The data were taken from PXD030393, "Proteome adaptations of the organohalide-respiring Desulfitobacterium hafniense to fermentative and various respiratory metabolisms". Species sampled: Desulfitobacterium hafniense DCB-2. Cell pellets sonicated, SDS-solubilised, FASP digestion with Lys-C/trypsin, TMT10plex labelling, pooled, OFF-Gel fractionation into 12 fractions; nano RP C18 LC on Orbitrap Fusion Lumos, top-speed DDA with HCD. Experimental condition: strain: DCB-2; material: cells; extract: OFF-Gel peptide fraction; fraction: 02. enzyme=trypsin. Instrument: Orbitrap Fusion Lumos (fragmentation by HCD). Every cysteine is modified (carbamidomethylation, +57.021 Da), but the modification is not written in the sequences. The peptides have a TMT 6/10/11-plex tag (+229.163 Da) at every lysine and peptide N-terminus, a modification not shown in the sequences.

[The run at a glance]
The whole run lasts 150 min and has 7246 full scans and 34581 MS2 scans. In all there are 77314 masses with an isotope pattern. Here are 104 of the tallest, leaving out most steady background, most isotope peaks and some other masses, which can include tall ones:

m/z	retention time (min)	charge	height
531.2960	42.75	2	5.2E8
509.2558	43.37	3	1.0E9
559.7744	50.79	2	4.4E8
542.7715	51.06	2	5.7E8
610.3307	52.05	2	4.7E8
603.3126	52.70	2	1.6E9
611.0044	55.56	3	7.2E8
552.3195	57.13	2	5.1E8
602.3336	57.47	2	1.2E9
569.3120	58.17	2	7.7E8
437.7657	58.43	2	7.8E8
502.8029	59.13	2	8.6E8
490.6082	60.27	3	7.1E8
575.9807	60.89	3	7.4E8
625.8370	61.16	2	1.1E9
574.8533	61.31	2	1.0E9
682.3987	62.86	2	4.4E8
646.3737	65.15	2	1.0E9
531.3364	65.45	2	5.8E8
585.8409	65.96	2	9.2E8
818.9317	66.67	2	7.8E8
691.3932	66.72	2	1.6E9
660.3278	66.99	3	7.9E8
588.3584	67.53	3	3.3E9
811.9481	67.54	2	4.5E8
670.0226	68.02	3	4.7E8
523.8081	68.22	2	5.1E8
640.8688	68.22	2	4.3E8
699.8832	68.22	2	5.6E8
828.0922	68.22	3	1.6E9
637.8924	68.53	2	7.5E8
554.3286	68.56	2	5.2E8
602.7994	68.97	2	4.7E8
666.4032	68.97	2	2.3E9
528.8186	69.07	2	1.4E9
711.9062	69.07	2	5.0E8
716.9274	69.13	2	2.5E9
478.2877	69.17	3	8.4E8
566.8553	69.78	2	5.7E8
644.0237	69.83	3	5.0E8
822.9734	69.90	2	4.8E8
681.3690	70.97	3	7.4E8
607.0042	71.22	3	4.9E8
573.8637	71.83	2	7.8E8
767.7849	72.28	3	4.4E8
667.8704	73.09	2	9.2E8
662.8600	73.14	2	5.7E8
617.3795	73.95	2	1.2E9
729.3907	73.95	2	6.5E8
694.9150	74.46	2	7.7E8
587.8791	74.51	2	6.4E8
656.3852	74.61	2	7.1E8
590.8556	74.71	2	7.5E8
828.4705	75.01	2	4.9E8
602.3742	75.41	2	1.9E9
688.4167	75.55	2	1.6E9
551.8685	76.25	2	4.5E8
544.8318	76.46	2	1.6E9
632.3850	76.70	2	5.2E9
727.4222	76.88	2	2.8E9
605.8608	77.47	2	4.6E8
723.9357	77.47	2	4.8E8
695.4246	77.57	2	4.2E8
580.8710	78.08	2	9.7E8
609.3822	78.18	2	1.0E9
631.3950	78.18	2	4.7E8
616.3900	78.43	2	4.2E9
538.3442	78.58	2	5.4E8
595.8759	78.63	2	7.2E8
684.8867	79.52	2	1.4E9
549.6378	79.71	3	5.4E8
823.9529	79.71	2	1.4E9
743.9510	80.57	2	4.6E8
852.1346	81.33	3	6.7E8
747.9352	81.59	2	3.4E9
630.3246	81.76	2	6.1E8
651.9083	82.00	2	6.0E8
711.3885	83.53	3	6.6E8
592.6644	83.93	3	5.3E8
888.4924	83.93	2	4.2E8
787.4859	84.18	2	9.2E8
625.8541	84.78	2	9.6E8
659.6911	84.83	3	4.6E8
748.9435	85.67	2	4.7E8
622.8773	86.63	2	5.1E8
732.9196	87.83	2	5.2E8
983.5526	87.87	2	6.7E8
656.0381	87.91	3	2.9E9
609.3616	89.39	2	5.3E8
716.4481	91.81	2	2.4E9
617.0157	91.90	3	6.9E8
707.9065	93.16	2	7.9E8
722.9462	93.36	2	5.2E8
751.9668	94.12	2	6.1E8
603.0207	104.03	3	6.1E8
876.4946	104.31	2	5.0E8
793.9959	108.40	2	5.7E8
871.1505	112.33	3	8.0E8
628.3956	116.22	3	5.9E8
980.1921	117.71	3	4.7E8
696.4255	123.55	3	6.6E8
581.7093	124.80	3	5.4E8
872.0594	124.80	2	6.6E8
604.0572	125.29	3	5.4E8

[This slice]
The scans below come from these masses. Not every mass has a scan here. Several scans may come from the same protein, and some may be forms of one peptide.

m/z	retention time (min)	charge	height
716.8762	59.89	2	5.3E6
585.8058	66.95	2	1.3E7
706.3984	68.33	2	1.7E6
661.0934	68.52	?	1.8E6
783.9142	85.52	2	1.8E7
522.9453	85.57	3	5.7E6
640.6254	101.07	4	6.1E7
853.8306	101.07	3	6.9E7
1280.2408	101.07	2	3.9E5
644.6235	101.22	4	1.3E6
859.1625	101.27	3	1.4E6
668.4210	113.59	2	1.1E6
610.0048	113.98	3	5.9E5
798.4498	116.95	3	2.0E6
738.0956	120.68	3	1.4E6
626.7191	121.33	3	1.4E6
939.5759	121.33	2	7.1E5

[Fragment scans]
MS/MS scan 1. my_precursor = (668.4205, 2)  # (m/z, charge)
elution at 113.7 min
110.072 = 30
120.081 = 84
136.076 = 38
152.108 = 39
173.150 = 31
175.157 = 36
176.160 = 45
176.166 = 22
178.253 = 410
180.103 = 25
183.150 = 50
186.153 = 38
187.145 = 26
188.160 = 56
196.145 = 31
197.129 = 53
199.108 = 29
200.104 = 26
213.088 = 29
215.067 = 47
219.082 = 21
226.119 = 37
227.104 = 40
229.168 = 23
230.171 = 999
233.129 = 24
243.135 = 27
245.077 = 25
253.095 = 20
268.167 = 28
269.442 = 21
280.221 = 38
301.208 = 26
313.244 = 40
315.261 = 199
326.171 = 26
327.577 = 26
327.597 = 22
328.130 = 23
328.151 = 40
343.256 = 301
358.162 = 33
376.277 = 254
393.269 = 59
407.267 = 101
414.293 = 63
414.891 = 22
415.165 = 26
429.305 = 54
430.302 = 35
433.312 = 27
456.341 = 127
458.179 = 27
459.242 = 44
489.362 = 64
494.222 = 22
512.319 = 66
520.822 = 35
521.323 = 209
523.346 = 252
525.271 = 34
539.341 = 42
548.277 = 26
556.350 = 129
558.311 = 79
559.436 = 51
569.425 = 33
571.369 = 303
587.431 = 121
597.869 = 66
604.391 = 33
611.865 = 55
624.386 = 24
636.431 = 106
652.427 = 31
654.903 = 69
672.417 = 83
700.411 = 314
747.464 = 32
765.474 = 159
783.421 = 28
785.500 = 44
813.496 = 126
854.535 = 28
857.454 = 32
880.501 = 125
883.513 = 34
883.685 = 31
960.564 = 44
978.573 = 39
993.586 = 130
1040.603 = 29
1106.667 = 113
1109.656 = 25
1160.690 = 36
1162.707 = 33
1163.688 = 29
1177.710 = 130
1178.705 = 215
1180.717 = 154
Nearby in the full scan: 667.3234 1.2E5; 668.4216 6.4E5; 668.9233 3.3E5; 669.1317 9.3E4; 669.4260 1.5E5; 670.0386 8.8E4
Labelled peaks: [(376.277, "y1 +K"), (523.346, "y2 +F"), (636.431, "y3 +I"), (765.474, "y4 +E"), (880.501, "y5 +D"), (993.586, "y6 +L"), (343.256, "b1 +L"), (456.341, "b2 +L"), (571.369, "b3 +D"), (700.411, "b4 +E"), (813.496, "b5 +I"), (960.564, "b6 +F"), (747.464, "y4-H2O"), (315.261, "a1"), (672.417, "a4"), (785.500, "a5"), (358.162, "internal LDE"), (120.081, "immonium F"), (230.171, "whole tag")]
Interpretation: LLDEIFK - very strong
Source protein: DNA mismatch repair protein MutS domain protein (Dhaf_3595, B8FQS5)

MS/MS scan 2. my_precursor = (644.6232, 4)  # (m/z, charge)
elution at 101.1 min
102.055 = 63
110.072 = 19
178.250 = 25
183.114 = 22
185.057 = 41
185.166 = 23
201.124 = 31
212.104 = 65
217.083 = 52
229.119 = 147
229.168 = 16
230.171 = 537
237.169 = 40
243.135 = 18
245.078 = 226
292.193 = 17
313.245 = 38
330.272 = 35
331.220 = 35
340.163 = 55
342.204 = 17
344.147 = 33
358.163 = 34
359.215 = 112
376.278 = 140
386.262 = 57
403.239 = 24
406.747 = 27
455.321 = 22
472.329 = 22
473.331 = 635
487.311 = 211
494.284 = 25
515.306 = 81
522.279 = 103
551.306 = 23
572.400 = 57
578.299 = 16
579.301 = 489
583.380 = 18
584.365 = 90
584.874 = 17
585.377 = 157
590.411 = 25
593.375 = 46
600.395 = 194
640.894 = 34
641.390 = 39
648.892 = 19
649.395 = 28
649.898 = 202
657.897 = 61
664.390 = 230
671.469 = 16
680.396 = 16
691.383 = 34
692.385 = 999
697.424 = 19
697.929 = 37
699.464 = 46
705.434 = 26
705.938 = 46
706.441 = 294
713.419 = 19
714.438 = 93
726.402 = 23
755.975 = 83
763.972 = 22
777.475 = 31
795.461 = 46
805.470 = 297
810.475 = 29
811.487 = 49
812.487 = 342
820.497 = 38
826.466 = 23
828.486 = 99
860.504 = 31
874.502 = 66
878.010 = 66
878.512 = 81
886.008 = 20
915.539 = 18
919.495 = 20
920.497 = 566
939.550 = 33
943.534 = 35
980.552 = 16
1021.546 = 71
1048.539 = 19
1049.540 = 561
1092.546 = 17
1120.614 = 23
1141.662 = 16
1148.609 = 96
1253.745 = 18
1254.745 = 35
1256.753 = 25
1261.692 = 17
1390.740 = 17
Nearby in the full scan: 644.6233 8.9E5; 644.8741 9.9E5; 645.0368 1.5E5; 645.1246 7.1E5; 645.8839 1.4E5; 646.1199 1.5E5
Labelled peaks: [(376.278, "y1 +K"), (473.331, "y2 +P"), (237.169, "y2 2+"), (828.486, "y5 +P[Oxidation]NQ"), (593.375, "y6 2+ +K"), (657.897, "y7 2+ +E"), (714.438, "y8 2+ +L"), (763.972, "y9 2+ +V"), (886.008, "y11 2+ +DE"), (359.215, "b1 +E"), (522.279, "b2 +Y"), (579.301, "b3 +G"), (692.385, "b4 +L"), (805.470, "b5 +I"), (920.497, "b6 +D"), (1049.540, "b7 +E"), (1148.609, "b8 +V"), (1261.692, "b9 +L"), (1390.740, "b10 +E"), (874.502, "b11 2+ +K"), (455.321, "y2-H2O"), (583.380, "y3-H2O"), (584.365, "y3-NH3"), (697.424, "y4-H2O"), (648.892, "y7-H2O 2+"), (705.434, "y8-H2O 2+"), (331.220, "a1"), (494.284, "a2"), (551.306, "a3"), (664.390, "a4"), (777.475, "a5"), (1021.546, "a7"), (1120.614, "a8"), (201.124, "internal ID-CO"), (217.083, "internal DE-CO"), (229.119, "internal ID"), (243.135, "internal LE"), (245.078, "internal DE"), (340.163, "internal NQP"), (342.204, "internal LID"), (344.147, "internal DEV"), (358.163, "internal IDE"), (487.311, "internal EK"), (600.395, "internal LEK"), (699.464, "internal VLEK"), (713.419, "internal KP[Oxidation]NQ"), (102.055, "immonium E"), (230.171, "whole tag"), (649.395, "y7-H2O 2+ isotope")]
Interpretation: EYGLIDEVLEKP[Oxidation]NQPK - weak
Source protein: ATP-dependent Clp protease proteolytic subunit 2 (clpP2, Q24S49), if the peptide is right

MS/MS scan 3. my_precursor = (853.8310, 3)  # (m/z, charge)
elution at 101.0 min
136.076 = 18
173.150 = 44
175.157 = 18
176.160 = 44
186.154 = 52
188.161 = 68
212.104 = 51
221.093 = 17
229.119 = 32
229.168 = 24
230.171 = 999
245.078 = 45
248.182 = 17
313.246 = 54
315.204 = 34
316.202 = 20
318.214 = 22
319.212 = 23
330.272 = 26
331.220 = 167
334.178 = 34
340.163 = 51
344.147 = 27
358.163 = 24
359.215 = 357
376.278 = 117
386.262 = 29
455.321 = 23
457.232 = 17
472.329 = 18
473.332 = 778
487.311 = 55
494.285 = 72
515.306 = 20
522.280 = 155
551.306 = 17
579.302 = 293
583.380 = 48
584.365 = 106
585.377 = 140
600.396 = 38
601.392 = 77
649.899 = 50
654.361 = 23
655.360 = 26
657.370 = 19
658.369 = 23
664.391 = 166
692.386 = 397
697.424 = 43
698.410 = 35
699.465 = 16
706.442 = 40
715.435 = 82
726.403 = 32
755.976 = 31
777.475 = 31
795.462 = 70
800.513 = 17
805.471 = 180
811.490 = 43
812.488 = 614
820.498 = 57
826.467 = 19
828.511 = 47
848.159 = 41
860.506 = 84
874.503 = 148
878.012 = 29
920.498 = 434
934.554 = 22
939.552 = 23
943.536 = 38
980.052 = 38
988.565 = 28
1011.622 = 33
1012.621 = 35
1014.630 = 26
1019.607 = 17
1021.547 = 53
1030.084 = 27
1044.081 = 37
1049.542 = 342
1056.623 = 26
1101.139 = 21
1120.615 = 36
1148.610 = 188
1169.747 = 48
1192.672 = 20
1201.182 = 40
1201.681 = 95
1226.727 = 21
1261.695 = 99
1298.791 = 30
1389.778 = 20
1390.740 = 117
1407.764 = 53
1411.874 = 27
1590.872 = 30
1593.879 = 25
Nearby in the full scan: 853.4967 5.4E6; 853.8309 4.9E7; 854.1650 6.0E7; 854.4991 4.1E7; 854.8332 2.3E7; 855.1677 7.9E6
Labelled peaks: [(376.278, "y1 +K"), (473.332, "y2 +P"), (601.392, "y3 +Q"), (715.435, "y4 +N"), (812.488, "y5 +P"), (1169.747, "y6 +K"), (585.377, "y6 2+"), (1298.791, "y7 +E"), (649.899, "y7 2+"), (1411.874, "y8 +L"), (706.442, "y8 2+"), (755.976, "y9 2+ +V"), (820.498, "y10 2+ +E"), (878.012, "y11 2+ +D"), (934.554, "y12 2+ +I"), (1019.607, "y14 2+ +GL"), (1101.139, "y15 2+ +Y"), (359.215, "b1 +E"), (522.280, "b2 +Y"), (579.302, "b3 +G"), (692.386, "b4 +L"), (805.471, "b5 +I"), (920.498, "b6 +D"), (1049.542, "b7 +E"), (1148.610, "b8 +V"), (1261.695, "b9 +L"), (1390.740, "b10 +E"), (874.503, "b11 2+ +K"), (980.052, "b13 2+ +PN"), (1044.081, "b14 2+ +Q"), (455.321, "y2-H2O"), (583.380, "y3-H2O"), (584.365, "y3-NH3"), (697.424, "y4-H2O"), (698.410, "y4-NH3"), (795.462, "y5-NH3"), (811.490, "y10-H2O 2+"), (331.220, "a1"), (494.285, "a2"), (551.306, "a3"), (664.391, "a4"), (777.475, "a5"), (1021.547, "a7"), (1120.615, "a8"), (848.159, "prec-NH3 3+"), (212.104, "internal PN"), (221.093, "internal YG"), (229.119, "internal ID"), (245.078, "internal DE"), (334.178, "internal YGL"), (340.163, "internal PNQ"), (344.147, "internal DEV"), (358.163, "internal IDE"), (457.232, "internal IDEV"), (487.311, "internal EK"), (600.396, "internal LEK"), (699.465, "internal VLEK"), (136.076, "immonium Y"), (230.171, "whole tag")]
Interpretation: EYGLIDEVLEKPNQPK - very strong
Source protein: ATP-dependent Clp protease proteolytic subunit 2 (clpP2, Q24S49)

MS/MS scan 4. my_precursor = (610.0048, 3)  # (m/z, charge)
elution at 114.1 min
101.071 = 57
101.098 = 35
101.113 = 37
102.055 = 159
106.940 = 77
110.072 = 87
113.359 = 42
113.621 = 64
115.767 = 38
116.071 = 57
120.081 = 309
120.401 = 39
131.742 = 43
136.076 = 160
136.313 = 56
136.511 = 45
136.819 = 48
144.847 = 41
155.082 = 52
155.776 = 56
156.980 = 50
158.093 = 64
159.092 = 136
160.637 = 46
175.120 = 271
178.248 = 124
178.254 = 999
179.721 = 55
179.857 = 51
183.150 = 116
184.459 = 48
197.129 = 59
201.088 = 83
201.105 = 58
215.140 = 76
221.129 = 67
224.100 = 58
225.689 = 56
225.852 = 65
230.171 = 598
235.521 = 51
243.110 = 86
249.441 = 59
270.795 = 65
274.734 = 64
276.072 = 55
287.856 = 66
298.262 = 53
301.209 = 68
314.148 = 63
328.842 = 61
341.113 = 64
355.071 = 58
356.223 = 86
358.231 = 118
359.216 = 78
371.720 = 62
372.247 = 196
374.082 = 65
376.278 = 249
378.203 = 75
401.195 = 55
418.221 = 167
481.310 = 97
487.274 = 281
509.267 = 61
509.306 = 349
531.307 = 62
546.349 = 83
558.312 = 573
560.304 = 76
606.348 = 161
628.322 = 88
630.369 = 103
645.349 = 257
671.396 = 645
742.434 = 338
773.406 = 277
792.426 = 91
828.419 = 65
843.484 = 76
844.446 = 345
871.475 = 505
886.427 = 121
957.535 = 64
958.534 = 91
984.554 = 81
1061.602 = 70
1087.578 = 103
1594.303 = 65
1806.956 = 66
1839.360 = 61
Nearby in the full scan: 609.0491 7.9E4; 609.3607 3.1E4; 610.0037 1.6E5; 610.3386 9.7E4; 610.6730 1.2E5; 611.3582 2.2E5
Labelled peaks: [(175.120, "y1 +R"), (418.221, "y3 +GW"), (531.307, "y4 +L"), (645.349, "y5 +N"), (773.406, "y6 +Q"), (844.446, "y7 +A"), (957.535, "y8 +L"), (358.231, "b1 +Q"), (487.274, "b2 +E"), (558.312, "b3 +A"), (671.396, "b4 +I"), (742.434, "b5 +A"), (871.475, "b6 +E"), (984.554, "b7 +L"), (158.093, "y1-NH3"), (401.195, "y3-NH3"), (628.322, "y5-NH3"), (843.484, "a6"), (314.148, "internal AQN"), (101.071, "immonium Q"), (102.055, "immonium E"), (159.092, "immonium W"), (230.171, "whole tag")]
Interpretation: QEAIAELAQNLGWR - very strong
Source protein: DNA mismatch repair protein MutS domain protein (Dhaf_3595, B8FQS5)

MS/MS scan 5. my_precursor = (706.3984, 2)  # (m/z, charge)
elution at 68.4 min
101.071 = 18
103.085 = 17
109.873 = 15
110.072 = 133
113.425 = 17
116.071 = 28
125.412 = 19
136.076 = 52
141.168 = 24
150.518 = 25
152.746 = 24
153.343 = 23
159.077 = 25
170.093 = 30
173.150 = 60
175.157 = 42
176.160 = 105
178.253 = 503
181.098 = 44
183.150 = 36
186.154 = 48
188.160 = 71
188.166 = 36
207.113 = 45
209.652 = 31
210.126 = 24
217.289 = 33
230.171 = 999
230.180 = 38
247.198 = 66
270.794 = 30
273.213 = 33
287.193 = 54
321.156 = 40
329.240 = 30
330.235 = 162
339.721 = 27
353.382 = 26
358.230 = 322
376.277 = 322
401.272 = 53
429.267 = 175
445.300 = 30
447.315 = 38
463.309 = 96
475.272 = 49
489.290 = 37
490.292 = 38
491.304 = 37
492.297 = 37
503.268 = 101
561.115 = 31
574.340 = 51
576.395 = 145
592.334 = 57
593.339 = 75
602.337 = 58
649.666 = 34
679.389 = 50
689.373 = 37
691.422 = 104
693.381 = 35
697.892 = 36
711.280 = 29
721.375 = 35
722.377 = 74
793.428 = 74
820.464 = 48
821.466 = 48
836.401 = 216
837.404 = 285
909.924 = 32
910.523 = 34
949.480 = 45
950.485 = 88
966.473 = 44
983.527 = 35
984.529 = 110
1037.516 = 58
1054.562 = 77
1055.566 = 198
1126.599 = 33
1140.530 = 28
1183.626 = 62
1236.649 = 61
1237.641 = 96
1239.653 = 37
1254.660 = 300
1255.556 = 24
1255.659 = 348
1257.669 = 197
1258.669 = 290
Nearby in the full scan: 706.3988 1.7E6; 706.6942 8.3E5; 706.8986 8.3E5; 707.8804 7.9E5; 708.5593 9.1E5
Labelled peaks: [(376.277, "y1 +K"), (463.309, "y2 +S"), (576.395, "y3 +L"), (691.422, "y4 +D"), (820.464, "y5 +E"), (983.527, "y6 +Y"), (1054.562, "y7 +A"), (358.230, "b1 +Q"), (429.267, "b2 +A"), (592.334, "b3 +Y"), (721.375, "b4 +E"), (836.401, "b5 +D"), (949.480, "b6 +L"), (445.300, "y2-H2O"), (330.235, "a1"), (401.272, "a2"), (693.381, "a4"), (101.071, "immonium Q"), (136.076, "immonium Y"), (230.171, "whole tag"), (821.466, "y5 isotope")]
Interpretation: QAYEDLSK - very strong
Source protein: DNA mismatch repair protein MutS domain protein (Dhaf_3595, B8FQS5)

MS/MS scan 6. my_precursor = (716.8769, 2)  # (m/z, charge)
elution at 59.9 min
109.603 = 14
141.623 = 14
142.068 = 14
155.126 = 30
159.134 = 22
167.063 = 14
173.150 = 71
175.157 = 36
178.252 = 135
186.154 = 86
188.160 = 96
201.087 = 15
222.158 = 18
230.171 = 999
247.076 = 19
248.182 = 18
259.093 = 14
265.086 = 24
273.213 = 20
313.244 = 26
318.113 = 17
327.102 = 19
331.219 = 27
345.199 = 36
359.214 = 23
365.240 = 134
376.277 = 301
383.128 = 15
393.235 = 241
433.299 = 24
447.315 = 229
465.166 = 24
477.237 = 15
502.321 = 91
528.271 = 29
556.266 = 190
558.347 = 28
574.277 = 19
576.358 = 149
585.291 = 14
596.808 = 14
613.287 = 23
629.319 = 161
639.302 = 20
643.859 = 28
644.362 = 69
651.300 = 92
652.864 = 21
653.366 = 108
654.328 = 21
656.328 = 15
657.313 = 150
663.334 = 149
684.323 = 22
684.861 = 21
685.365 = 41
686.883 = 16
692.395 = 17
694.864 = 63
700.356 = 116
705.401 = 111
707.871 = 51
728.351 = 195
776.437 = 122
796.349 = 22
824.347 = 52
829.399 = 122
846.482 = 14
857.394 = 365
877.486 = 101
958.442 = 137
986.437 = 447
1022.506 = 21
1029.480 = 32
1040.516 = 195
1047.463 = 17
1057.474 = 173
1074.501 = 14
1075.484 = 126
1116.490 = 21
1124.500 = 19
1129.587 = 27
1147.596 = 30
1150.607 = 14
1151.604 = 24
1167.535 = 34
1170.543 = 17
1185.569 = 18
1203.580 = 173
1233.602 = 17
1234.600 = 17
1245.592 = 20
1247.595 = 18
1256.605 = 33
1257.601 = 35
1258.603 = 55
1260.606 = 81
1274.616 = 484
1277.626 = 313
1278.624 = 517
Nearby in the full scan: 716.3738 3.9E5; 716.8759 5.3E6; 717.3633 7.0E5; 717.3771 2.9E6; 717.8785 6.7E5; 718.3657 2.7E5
Labelled peaks: [(376.277, "y1 +K"), (447.315, "y2 +A"), (576.358, "y3 +E"), (705.401, "y4 +E"), (776.437, "y5 +A"), (877.486, "y6 +T"), (1040.516, "y7 +M[Dioxidation]"), (393.235, "b1 +Y"), (556.266, "b2 +M[Dioxidation]"), (657.313, "b3 +T"), (728.351, "b4 +A"), (857.394, "b5 +E"), (986.437, "b6 +E"), (1057.474, "b7 +A"), (558.347, "y3-H2O"), (1022.506, "y7-H2O"), (639.302, "b3-H2O"), (365.240, "a1"), (528.271, "a2"), (629.319, "a3"), (700.356, "a4"), (829.399, "a5"), (958.442, "a6"), (1029.480, "a7"), (707.871, "prec-H2O 2+"), (465.166, "internal M[Dioxidation]TAE"), (230.171, "whole tag")]
Interpretation: YM[Dioxidation]TAEEAK - strong
Source protein: ATP-dependent Clp protease proteolytic subunit 2 (clpP2, Q24S49)

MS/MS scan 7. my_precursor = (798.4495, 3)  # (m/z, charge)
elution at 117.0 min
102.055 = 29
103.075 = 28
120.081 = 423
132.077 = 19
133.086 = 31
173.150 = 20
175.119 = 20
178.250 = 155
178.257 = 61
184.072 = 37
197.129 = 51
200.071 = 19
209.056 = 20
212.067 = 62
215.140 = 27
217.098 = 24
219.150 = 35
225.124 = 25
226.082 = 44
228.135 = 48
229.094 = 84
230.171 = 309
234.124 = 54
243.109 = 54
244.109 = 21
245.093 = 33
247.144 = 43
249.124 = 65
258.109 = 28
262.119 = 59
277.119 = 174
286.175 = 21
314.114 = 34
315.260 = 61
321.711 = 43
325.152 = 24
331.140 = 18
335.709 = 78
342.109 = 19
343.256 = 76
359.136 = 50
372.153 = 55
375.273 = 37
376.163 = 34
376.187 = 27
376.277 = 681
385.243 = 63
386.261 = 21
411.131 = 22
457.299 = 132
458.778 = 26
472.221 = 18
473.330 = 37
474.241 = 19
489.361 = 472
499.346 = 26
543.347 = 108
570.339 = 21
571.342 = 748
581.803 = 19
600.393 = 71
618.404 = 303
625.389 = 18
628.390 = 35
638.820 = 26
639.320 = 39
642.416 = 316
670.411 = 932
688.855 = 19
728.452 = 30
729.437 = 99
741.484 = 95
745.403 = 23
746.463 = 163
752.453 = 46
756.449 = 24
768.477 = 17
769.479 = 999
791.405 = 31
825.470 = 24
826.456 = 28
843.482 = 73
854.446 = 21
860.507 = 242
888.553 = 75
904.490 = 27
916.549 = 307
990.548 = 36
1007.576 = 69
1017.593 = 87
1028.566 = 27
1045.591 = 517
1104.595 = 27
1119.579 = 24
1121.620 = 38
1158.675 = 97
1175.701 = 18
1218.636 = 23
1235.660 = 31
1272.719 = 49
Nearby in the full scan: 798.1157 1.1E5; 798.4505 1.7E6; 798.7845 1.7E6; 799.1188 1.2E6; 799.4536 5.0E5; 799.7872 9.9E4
Labelled peaks: [(376.277, "y1 +K"), (489.361, "y2 +I"), (618.404, "y3 +E"), (746.463, "y4 +Q"), (860.507, "y5 +N"), (1007.576, "y6 +F"), (1121.620, "y7 +N"), (1235.660, "y8 +N"), (343.256, "b1 +L"), (457.299, "b2 +N"), (571.342, "b3 +N"), (670.411, "b4 +V"), (769.479, "b5 +V"), (916.549, "b6 +F"), (1045.591, "b7 +E"), (1158.675, "b8 +L"), (1272.719, "b9 +N"), (600.393, "y3-H2O"), (728.452, "y4-H2O"), (729.437, "y4-NH3"), (843.482, "y5-NH3"), (990.548, "y6-NH3"), (1104.595, "y7-NH3"), (1218.636, "y8-NH3"), (752.453, "b5-NH3"), (1028.566, "b7-NH3"), (315.260, "a1"), (543.347, "a3"), (642.416, "a4"), (741.484, "a5"), (888.553, "a6"), (1017.593, "a7"), (219.150, "internal VF-CO"), (228.135, "internal LN"), (229.094, "internal NN"), (234.124, "internal NF-CO"), (243.109, "internal NQ"), (247.144, "internal VF"), (249.124, "internal FE-CO"), (258.109, "internal QE"), (262.119, "internal NF"), (277.119, "internal FE"), (372.153, "internal NQE"), (376.163, "internal NNF"), (376.187, "internal VFE"), (102.055, "immonium E"), (120.081, "immonium F"), (230.171, "whole tag")]
Interpretation: LNNVVFELNNFNQEIK - very strong
Source protein: Transcriptional regulator, GntR family (Dhaf_2930, B8FYN0)

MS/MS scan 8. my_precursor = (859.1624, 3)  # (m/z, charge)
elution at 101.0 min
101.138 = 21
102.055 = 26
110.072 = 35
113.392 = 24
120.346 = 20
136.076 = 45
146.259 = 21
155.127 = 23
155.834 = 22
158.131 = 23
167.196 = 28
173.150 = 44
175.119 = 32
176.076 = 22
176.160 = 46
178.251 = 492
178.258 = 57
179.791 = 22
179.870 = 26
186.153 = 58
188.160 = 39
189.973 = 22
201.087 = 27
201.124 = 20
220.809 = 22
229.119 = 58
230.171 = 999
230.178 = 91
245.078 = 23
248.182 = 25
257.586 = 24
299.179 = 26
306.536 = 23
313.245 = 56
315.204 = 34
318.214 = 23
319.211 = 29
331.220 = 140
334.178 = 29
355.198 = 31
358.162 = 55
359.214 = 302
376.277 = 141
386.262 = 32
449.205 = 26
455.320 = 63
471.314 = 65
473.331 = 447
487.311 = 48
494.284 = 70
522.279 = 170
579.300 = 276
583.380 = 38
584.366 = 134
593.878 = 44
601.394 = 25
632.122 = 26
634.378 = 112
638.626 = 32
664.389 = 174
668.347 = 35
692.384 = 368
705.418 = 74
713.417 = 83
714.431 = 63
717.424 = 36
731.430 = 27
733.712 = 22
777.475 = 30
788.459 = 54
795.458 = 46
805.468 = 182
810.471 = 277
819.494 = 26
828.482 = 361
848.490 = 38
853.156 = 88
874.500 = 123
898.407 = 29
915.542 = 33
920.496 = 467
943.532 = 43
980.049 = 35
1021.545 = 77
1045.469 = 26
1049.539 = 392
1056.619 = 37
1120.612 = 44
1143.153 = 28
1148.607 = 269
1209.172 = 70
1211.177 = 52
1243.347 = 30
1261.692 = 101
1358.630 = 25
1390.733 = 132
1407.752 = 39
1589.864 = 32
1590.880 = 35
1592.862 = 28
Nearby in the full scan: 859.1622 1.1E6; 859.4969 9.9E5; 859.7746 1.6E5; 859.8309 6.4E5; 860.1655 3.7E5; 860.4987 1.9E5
Labelled peaks: [(376.277, "y1 +K"), (473.331, "y2 +P"), (601.394, "y3 +Q"), (828.482, "y5 +P[Oxidation]N"), (714.431, "y8 2+ +LEK"), (359.214, "b1 +E"), (522.279, "b2 +Y"), (579.300, "b3 +G"), (692.384, "b4 +L"), (805.468, "b5 +I"), (920.496, "b6 +D"), (1049.539, "b7 +E"), (1148.607, "b8 +V"), (1261.692, "b9 +L"), (1390.733, "b10 +E"), (874.500, "b11 2+ +K"), (455.320, "y2-H2O"), (583.380, "y3-H2O"), (584.366, "y3-NH3"), (819.494, "y10-H2O 2+"), (331.220, "a1"), (494.284, "a2"), (664.389, "a4"), (777.475, "a5"), (1021.545, "a7"), (1120.612, "a8"), (853.156, "prec-H2O 3+"), (201.124, "internal ID-CO"), (229.119, "internal ID"), (245.078, "internal DE"), (334.178, "internal YGL"), (358.162, "internal IDE"), (471.314, "internal KP[Oxidation]"), (487.311, "internal EK"), (713.417, "internal KP[Oxidation]NQ"), (102.055, "immonium E"), (136.076, "immonium Y"), (230.171, "whole tag")]
Interpretation: EYGLIDEVLEKP[Oxidation]NQPK - weak
Source protein: ATP-dependent Clp protease proteolytic subunit 2 (clpP2, Q24S49), if the peptide is right

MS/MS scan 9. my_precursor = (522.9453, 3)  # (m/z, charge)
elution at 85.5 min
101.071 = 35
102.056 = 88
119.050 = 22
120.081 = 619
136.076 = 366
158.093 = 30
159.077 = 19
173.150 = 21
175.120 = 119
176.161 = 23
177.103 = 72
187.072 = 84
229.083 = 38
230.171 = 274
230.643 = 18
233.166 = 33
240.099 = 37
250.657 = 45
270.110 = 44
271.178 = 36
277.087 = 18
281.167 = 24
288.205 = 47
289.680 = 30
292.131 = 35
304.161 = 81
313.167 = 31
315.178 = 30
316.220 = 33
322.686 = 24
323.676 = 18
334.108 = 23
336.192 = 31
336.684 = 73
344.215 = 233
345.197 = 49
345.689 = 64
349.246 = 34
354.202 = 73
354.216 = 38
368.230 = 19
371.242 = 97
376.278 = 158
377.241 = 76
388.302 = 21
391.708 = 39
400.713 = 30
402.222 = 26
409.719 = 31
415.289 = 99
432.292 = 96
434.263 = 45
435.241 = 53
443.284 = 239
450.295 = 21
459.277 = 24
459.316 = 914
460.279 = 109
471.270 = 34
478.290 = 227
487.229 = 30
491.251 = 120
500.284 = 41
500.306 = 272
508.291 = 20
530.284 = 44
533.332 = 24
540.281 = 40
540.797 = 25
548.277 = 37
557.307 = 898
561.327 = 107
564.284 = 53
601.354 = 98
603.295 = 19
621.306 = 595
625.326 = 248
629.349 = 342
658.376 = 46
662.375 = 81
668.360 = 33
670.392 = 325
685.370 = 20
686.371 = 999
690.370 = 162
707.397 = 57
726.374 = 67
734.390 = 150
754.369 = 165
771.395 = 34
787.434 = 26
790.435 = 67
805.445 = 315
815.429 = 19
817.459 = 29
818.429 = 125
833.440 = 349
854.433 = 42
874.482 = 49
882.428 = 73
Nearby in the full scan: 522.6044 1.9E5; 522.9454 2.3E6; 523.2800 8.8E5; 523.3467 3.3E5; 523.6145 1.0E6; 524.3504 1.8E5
Labelled peaks: [(175.120, "y1 +R"), (288.205, "y2 +L"), (435.241, "y3 +M[Oxidation]"), (564.284, "y4 +E"), (621.306, "y5 +G"), (734.390, "y6 +I"), (344.215, "b1 +N"), (443.284, "b2 +V"), (500.306, "b3 +G"), (629.349, "b4 +E"), (686.371, "b5 +G"), (833.440, "b6 +F"), (158.093, "y1-NH3"), (271.178, "y2-NH3"), (371.242, "y3-CH4SO"), (500.284, "y4-CH4SO"), (557.307, "y5-CH4SO"), (603.295, "y5-H2O"), (670.392, "y6-CH4SO"), (817.459, "y7-CH4SO"), (874.482, "y8-CH4SO"), (668.360, "b5-H2O"), (815.429, "b6-H2O"), (316.220, "a1"), (415.289, "a2"), (601.354, "a4"), (658.376, "a5"), (805.445, "a6"), (334.108, "internal GEM[Oxidation]"), (102.056, "immonium E"), (120.081, "immonium F"), (230.171, "whole tag")]
Interpretation: NVGEGFIGEM[Oxidation]LR - very strong
Source protein: Putative transcriptional regulator, GntR family (Dhaf_3288, B8G2F6)

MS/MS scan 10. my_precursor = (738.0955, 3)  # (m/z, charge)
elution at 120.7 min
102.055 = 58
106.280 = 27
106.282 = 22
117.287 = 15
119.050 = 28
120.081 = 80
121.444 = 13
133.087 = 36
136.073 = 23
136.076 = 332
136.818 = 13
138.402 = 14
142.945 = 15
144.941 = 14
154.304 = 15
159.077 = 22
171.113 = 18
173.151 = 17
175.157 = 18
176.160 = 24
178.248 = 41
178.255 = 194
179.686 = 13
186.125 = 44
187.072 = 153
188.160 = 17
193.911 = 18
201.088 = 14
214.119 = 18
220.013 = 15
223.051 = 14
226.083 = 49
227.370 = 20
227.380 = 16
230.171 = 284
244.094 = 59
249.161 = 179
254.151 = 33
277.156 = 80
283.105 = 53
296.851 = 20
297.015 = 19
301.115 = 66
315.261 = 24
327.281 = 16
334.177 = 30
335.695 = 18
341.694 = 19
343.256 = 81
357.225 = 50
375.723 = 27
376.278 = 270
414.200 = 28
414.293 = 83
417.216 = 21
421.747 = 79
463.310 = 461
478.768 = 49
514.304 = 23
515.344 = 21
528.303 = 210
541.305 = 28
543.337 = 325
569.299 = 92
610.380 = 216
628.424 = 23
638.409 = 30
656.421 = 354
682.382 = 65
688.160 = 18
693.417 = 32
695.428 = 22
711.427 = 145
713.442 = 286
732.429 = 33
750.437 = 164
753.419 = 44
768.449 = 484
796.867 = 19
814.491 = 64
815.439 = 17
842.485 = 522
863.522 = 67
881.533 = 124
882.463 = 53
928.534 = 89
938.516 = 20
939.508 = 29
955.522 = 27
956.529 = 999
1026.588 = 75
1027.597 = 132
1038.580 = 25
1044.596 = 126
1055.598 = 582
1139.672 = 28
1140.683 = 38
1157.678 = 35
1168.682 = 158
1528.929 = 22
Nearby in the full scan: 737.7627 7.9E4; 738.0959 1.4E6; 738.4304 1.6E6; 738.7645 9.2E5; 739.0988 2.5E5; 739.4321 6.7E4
Labelled peaks: [(376.278, "y1 +K"), (463.310, "y2 +S"), (610.380, "y3 +F"), (711.427, "y4 +T"), (768.449, "y5 +G"), (881.533, "y6 +L"), (1044.596, "y7 +Y"), (1157.678, "y8 +I"), (343.256, "b1 +L"), (414.293, "b2 +A"), (543.337, "b3 +E"), (656.421, "b4 +L"), (713.442, "b5 +G"), (842.485, "b6 +E"), (956.529, "b7 +N"), (1055.598, "b8 +V"), (1168.682, "b9 +I"), (693.417, "y4-H2O"), (750.437, "y5-H2O"), (375.723, "y5-H2O 2+"), (863.522, "y6-H2O"), (1026.588, "y7-H2O"), (1139.672, "y8-H2O"), (638.409, "b4-H2O"), (695.428, "b5-H2O"), (938.516, "b7-H2O"), (939.508, "b7-NH3"), (1038.580, "b8-NH3"), (315.261, "a1"), (515.344, "a3"), (628.424, "a4"), (814.491, "a6"), (928.534, "a7"), (1027.597, "a8"), (1140.683, "a9"), (159.077, "internal GT"), (171.113, "internal LG"), (186.125, "internal NV-CO"), (187.072, "internal GE"), (201.088, "internal AE"), (214.119, "internal NV"), (226.083, "internal EN-H2O"), (244.094, "internal EN"), (249.161, "internal IY-CO"), (277.156, "internal IY"), (283.105, "internal GEN-H2O"), (301.115, "internal GEN"), (334.177, "internal YLG"), (414.200, "internal LGEN"), (102.055, "immonium E"), (120.081, "immonium F"), (136.076, "immonium Y"), (230.171, "whole tag")]
Interpretation: LAELGENVIYLGTFSK - very strong
Source protein: Putative transcriptional regulator, GntR family (Dhaf_3288, B8G2F6)

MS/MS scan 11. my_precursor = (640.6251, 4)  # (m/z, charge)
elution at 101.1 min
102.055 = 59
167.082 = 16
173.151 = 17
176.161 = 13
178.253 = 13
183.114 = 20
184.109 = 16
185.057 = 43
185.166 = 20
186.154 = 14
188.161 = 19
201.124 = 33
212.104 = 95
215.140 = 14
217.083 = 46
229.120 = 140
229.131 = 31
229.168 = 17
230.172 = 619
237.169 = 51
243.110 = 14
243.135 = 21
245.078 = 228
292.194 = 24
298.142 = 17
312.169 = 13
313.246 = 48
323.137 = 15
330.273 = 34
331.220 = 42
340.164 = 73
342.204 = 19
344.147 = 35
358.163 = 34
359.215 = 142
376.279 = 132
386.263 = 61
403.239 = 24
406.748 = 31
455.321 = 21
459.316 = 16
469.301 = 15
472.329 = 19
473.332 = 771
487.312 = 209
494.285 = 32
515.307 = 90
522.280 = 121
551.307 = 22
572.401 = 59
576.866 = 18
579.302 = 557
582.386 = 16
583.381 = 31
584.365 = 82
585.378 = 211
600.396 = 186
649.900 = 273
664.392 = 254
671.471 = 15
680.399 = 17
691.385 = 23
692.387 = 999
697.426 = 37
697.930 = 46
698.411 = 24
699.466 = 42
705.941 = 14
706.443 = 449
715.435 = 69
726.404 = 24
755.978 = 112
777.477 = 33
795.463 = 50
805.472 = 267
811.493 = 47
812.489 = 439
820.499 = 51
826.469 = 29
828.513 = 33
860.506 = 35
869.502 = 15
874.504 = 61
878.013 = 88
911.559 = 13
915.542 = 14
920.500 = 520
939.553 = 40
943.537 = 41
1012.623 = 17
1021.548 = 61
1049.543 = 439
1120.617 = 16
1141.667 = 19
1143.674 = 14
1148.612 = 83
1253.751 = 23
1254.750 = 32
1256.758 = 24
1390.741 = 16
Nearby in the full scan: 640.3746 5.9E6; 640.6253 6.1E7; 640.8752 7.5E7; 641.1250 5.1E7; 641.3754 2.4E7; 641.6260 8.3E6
The same neutral mass as scan 3, in a different charge state and at about the same time. Shared peaks include that scan's y4, y5, y6 2+, y7 2+, y8 2+, y9 2+, y10 2+ and y11 2+.
Labelled peaks: [(376.279, "y1 +K"), (473.332, "y2 +P"), (237.169, "y2 2+"), (715.435, "y4 +NQ"), (812.489, "y5 +P"), (406.748, "y5 2+"), (585.378, "y6 2+ +K"), (649.900, "y7 2+ +E"), (706.443, "y8 2+ +L"), (755.978, "y9 2+ +V"), (820.499, "y10 2+ +E"), (878.013, "y11 2+ +D"), (359.215, "b1 +E"), (522.280, "b2 +Y"), (579.302, "b3 +G"), (692.387, "b4 +L"), (805.472, "b5 +I"), (920.500, "b6 +D"), (1049.543, "b7 +E"), (1148.612, "b8 +V"), (1390.741, "b10 +LE"), (874.504, "b11 2+ +K"), (455.321, "y2-H2O"), (583.381, "y3-H2O"), (584.365, "y3-NH3"), (697.426, "y4-H2O"), (698.411, "y4-NH3"), (795.463, "y5-NH3"), (576.866, "y6-NH3 2+"), (697.930, "y8-NH3 2+"), (811.493, "y10-H2O 2+"), (869.502, "y11-NH3 2+"), (331.220, "a1"), (494.285, "a2"), (551.307, "a3"), (664.392, "a4"), (777.477, "a5"), (1021.548, "a7"), (1120.617, "a8"), (184.109, "internal PN-CO"), (201.124, "internal ID-CO"), (212.104, "internal PN"), (215.140, "internal LE-CO"), (217.083, "internal DE-CO"), (229.120, "internal ID"), (243.110, "internal NQ"), (243.135, "internal LE"), (245.078, "internal DE"), (340.164, "internal PNQ"), (342.204, "internal LID"), (344.147, "internal DEV"), (358.163, "internal IDE"), (459.316, "internal EK-CO"), (469.301, "internal EK-H2O"), (487.312, "internal EK"), (582.386, "internal LEK-H2O"), (600.396, "internal LEK"), (699.466, "internal VLEK"), (102.055, "immonium E"), (230.172, "whole tag")]
Interpretation: EYGLIDEVLEKPNQPK - very strong
Source protein: ATP-dependent Clp protease proteolytic subunit 2 (clpP2, Q24S49)

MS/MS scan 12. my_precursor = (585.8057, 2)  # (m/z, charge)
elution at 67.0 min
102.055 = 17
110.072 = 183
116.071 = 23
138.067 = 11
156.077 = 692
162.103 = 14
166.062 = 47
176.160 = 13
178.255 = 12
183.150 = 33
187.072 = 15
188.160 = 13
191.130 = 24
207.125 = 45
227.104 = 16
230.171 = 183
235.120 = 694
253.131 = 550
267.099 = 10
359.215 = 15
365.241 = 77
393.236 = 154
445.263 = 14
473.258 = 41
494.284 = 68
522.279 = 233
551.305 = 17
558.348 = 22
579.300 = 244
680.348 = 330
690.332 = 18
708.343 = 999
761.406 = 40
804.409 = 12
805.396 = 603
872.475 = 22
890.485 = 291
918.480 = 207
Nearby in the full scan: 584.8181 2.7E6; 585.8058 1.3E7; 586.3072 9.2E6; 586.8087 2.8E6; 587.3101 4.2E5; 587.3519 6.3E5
Labelled peaks: [(156.077, "y1 +H"), (253.131, "y2 +P"), (393.236, "b1 +Y"), (522.279, "b2 +E"), (579.300, "b3 +G"), (708.343, "b4 +E"), (805.396, "b5 +P"), (918.480, "b6 +I"), (138.067, "y1-H2O"), (235.120, "y2-H2O"), (690.332, "b4-H2O"), (365.241, "a1"), (494.284, "a2"), (551.305, "a3"), (680.348, "a4"), (890.485, "a6"), (187.072, "internal EG"), (227.104, "internal EP"), (102.055, "immonium E"), (110.072, "immonium H"), (230.171, "whole tag")]
Interpretation: YEGEPIPH - very strong
Source protein: Putative transcriptional regulator, GntR family (Dhaf_3288, B8G2F6)

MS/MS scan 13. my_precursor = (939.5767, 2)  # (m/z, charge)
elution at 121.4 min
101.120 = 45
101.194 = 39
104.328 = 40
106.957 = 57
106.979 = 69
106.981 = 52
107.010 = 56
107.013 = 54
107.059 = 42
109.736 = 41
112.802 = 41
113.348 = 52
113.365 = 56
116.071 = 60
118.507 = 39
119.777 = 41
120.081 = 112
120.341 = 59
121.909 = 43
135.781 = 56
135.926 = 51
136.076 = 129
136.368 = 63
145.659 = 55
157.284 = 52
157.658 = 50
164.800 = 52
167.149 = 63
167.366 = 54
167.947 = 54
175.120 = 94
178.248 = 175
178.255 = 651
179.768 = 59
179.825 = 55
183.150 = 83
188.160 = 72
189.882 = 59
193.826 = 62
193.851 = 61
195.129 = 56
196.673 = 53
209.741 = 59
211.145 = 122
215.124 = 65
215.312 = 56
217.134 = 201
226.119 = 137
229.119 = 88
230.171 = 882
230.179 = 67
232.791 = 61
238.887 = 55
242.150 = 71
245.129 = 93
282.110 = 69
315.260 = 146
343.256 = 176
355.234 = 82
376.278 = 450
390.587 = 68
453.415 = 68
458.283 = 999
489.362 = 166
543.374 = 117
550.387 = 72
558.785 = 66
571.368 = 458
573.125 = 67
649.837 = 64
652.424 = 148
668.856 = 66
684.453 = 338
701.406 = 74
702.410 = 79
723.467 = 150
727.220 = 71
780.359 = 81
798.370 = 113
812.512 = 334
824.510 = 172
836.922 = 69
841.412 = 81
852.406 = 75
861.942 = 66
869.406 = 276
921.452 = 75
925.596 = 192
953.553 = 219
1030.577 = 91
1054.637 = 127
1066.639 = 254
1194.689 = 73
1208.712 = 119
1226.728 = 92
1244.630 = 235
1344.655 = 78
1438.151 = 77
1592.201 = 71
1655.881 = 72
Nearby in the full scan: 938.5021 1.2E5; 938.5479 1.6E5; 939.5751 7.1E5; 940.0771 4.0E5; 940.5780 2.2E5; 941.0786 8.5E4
Labelled peaks: [(376.278, "y1 +K"), (489.362, "y2 +L"), (652.424, "y3 +Y"), (723.467, "y4 +A"), (824.510, "y5 +T"), (953.553, "y6 +E"), (1066.639, "y7 +I"), (1194.689, "y8 +Q"), (343.256, "b1 +I"), (458.283, "b2 +D"), (571.368, "b3 +I"), (684.453, "b4 +L"), (812.512, "b5 +Q"), (925.596, "b6 +I"), (1054.637, "b7 +E"), (1226.728, "b9 +TA"), (1208.712, "b9-H2O"), (315.260, "a1"), (543.374, "a3"), (229.119, "internal DI"), (242.150, "internal LQ"), (355.234, "internal ILQ"), (136.076, "immonium Y"), (230.171, "whole tag")]
Interpretation: IDILQIETAYLK - very strong
Source protein: Uncharacterized protein (Dhaf_3732, B8FRI8)

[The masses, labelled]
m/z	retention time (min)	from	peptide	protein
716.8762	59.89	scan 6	YM[Dioxidation]TAEEAK	clpP2
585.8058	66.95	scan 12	YEGEPIPH	Putative transcriptional regulator, GntR family (B8G2F6)
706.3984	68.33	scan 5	QAYEDLSK	DNA mismatch repair protein MutS domain protein (B8FQS5)
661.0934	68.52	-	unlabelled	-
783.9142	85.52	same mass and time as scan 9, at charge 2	NVGEGFIGEM[Oxidation]LR	Putative transcriptional regulator, GntR family (B8G2F6)
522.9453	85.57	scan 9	NVGEGFIGEM[Oxidation]LR	Putative transcriptional regulator, GntR family (B8G2F6)
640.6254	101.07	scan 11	EYGLIDEVLEKPNQPK	clpP2
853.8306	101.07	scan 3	EYGLIDEVLEKPNQPK	clpP2
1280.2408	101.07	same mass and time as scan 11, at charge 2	EYGLIDEVLEKPNQPK	clpP2
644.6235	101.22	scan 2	EYGLIDEVLEKP[Oxidation]NQPK (uncertain)	clpP2, if the peptide is right
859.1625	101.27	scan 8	EYGLIDEVLEKP[Oxidation]NQPK (only a guess)	clpP2, if the peptide is right
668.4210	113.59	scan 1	LLDEIFK	DNA mismatch repair protein MutS domain protein (B8FQS5)
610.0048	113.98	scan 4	QEAIAELAQNLGWR	DNA mismatch repair protein MutS domain protein (B8FQS5)
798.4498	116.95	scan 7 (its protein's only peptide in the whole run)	LNNVVFELNNFNQEIK	Transcriptional regulator, GntR family (B8FYN0) (rests on one peptide)
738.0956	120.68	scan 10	LAELGENVIYLGTFSK	Putative transcriptional regulator, GntR family (B8G2F6)
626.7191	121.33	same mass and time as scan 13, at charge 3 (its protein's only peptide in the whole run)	IDILQIETAYLK	Uncharacterized protein (B8FRI8) (rests on one peptide)
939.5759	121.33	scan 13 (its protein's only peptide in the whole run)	IDILQIETAYLK	Uncharacterized protein (B8FRI8) (rests on one peptide)

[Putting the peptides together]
- Scans 1, 4 and 5: 3 peptides of DNA mismatch repair protein MutS domain protein (Dhaf_3595, B8FQS5). These scans cover residues 13-20, 165-178 and 512-518 of its 607 residues.
- Scans 3, 6 and 11: 2 peptides of ATP-dependent Clp protease proteolytic subunit 2 (clpP2, Q24S49). These scans cover residues 178-201 of its 202 residues. Scans 2 and 8 may belong here too.
- Scans 9, 10 and 12: 3 peptides of Putative transcriptional regulator, GntR family (Dhaf_3288, B8G2F6). These scans cover residues 9-20 and 208-231 of its 386 residues.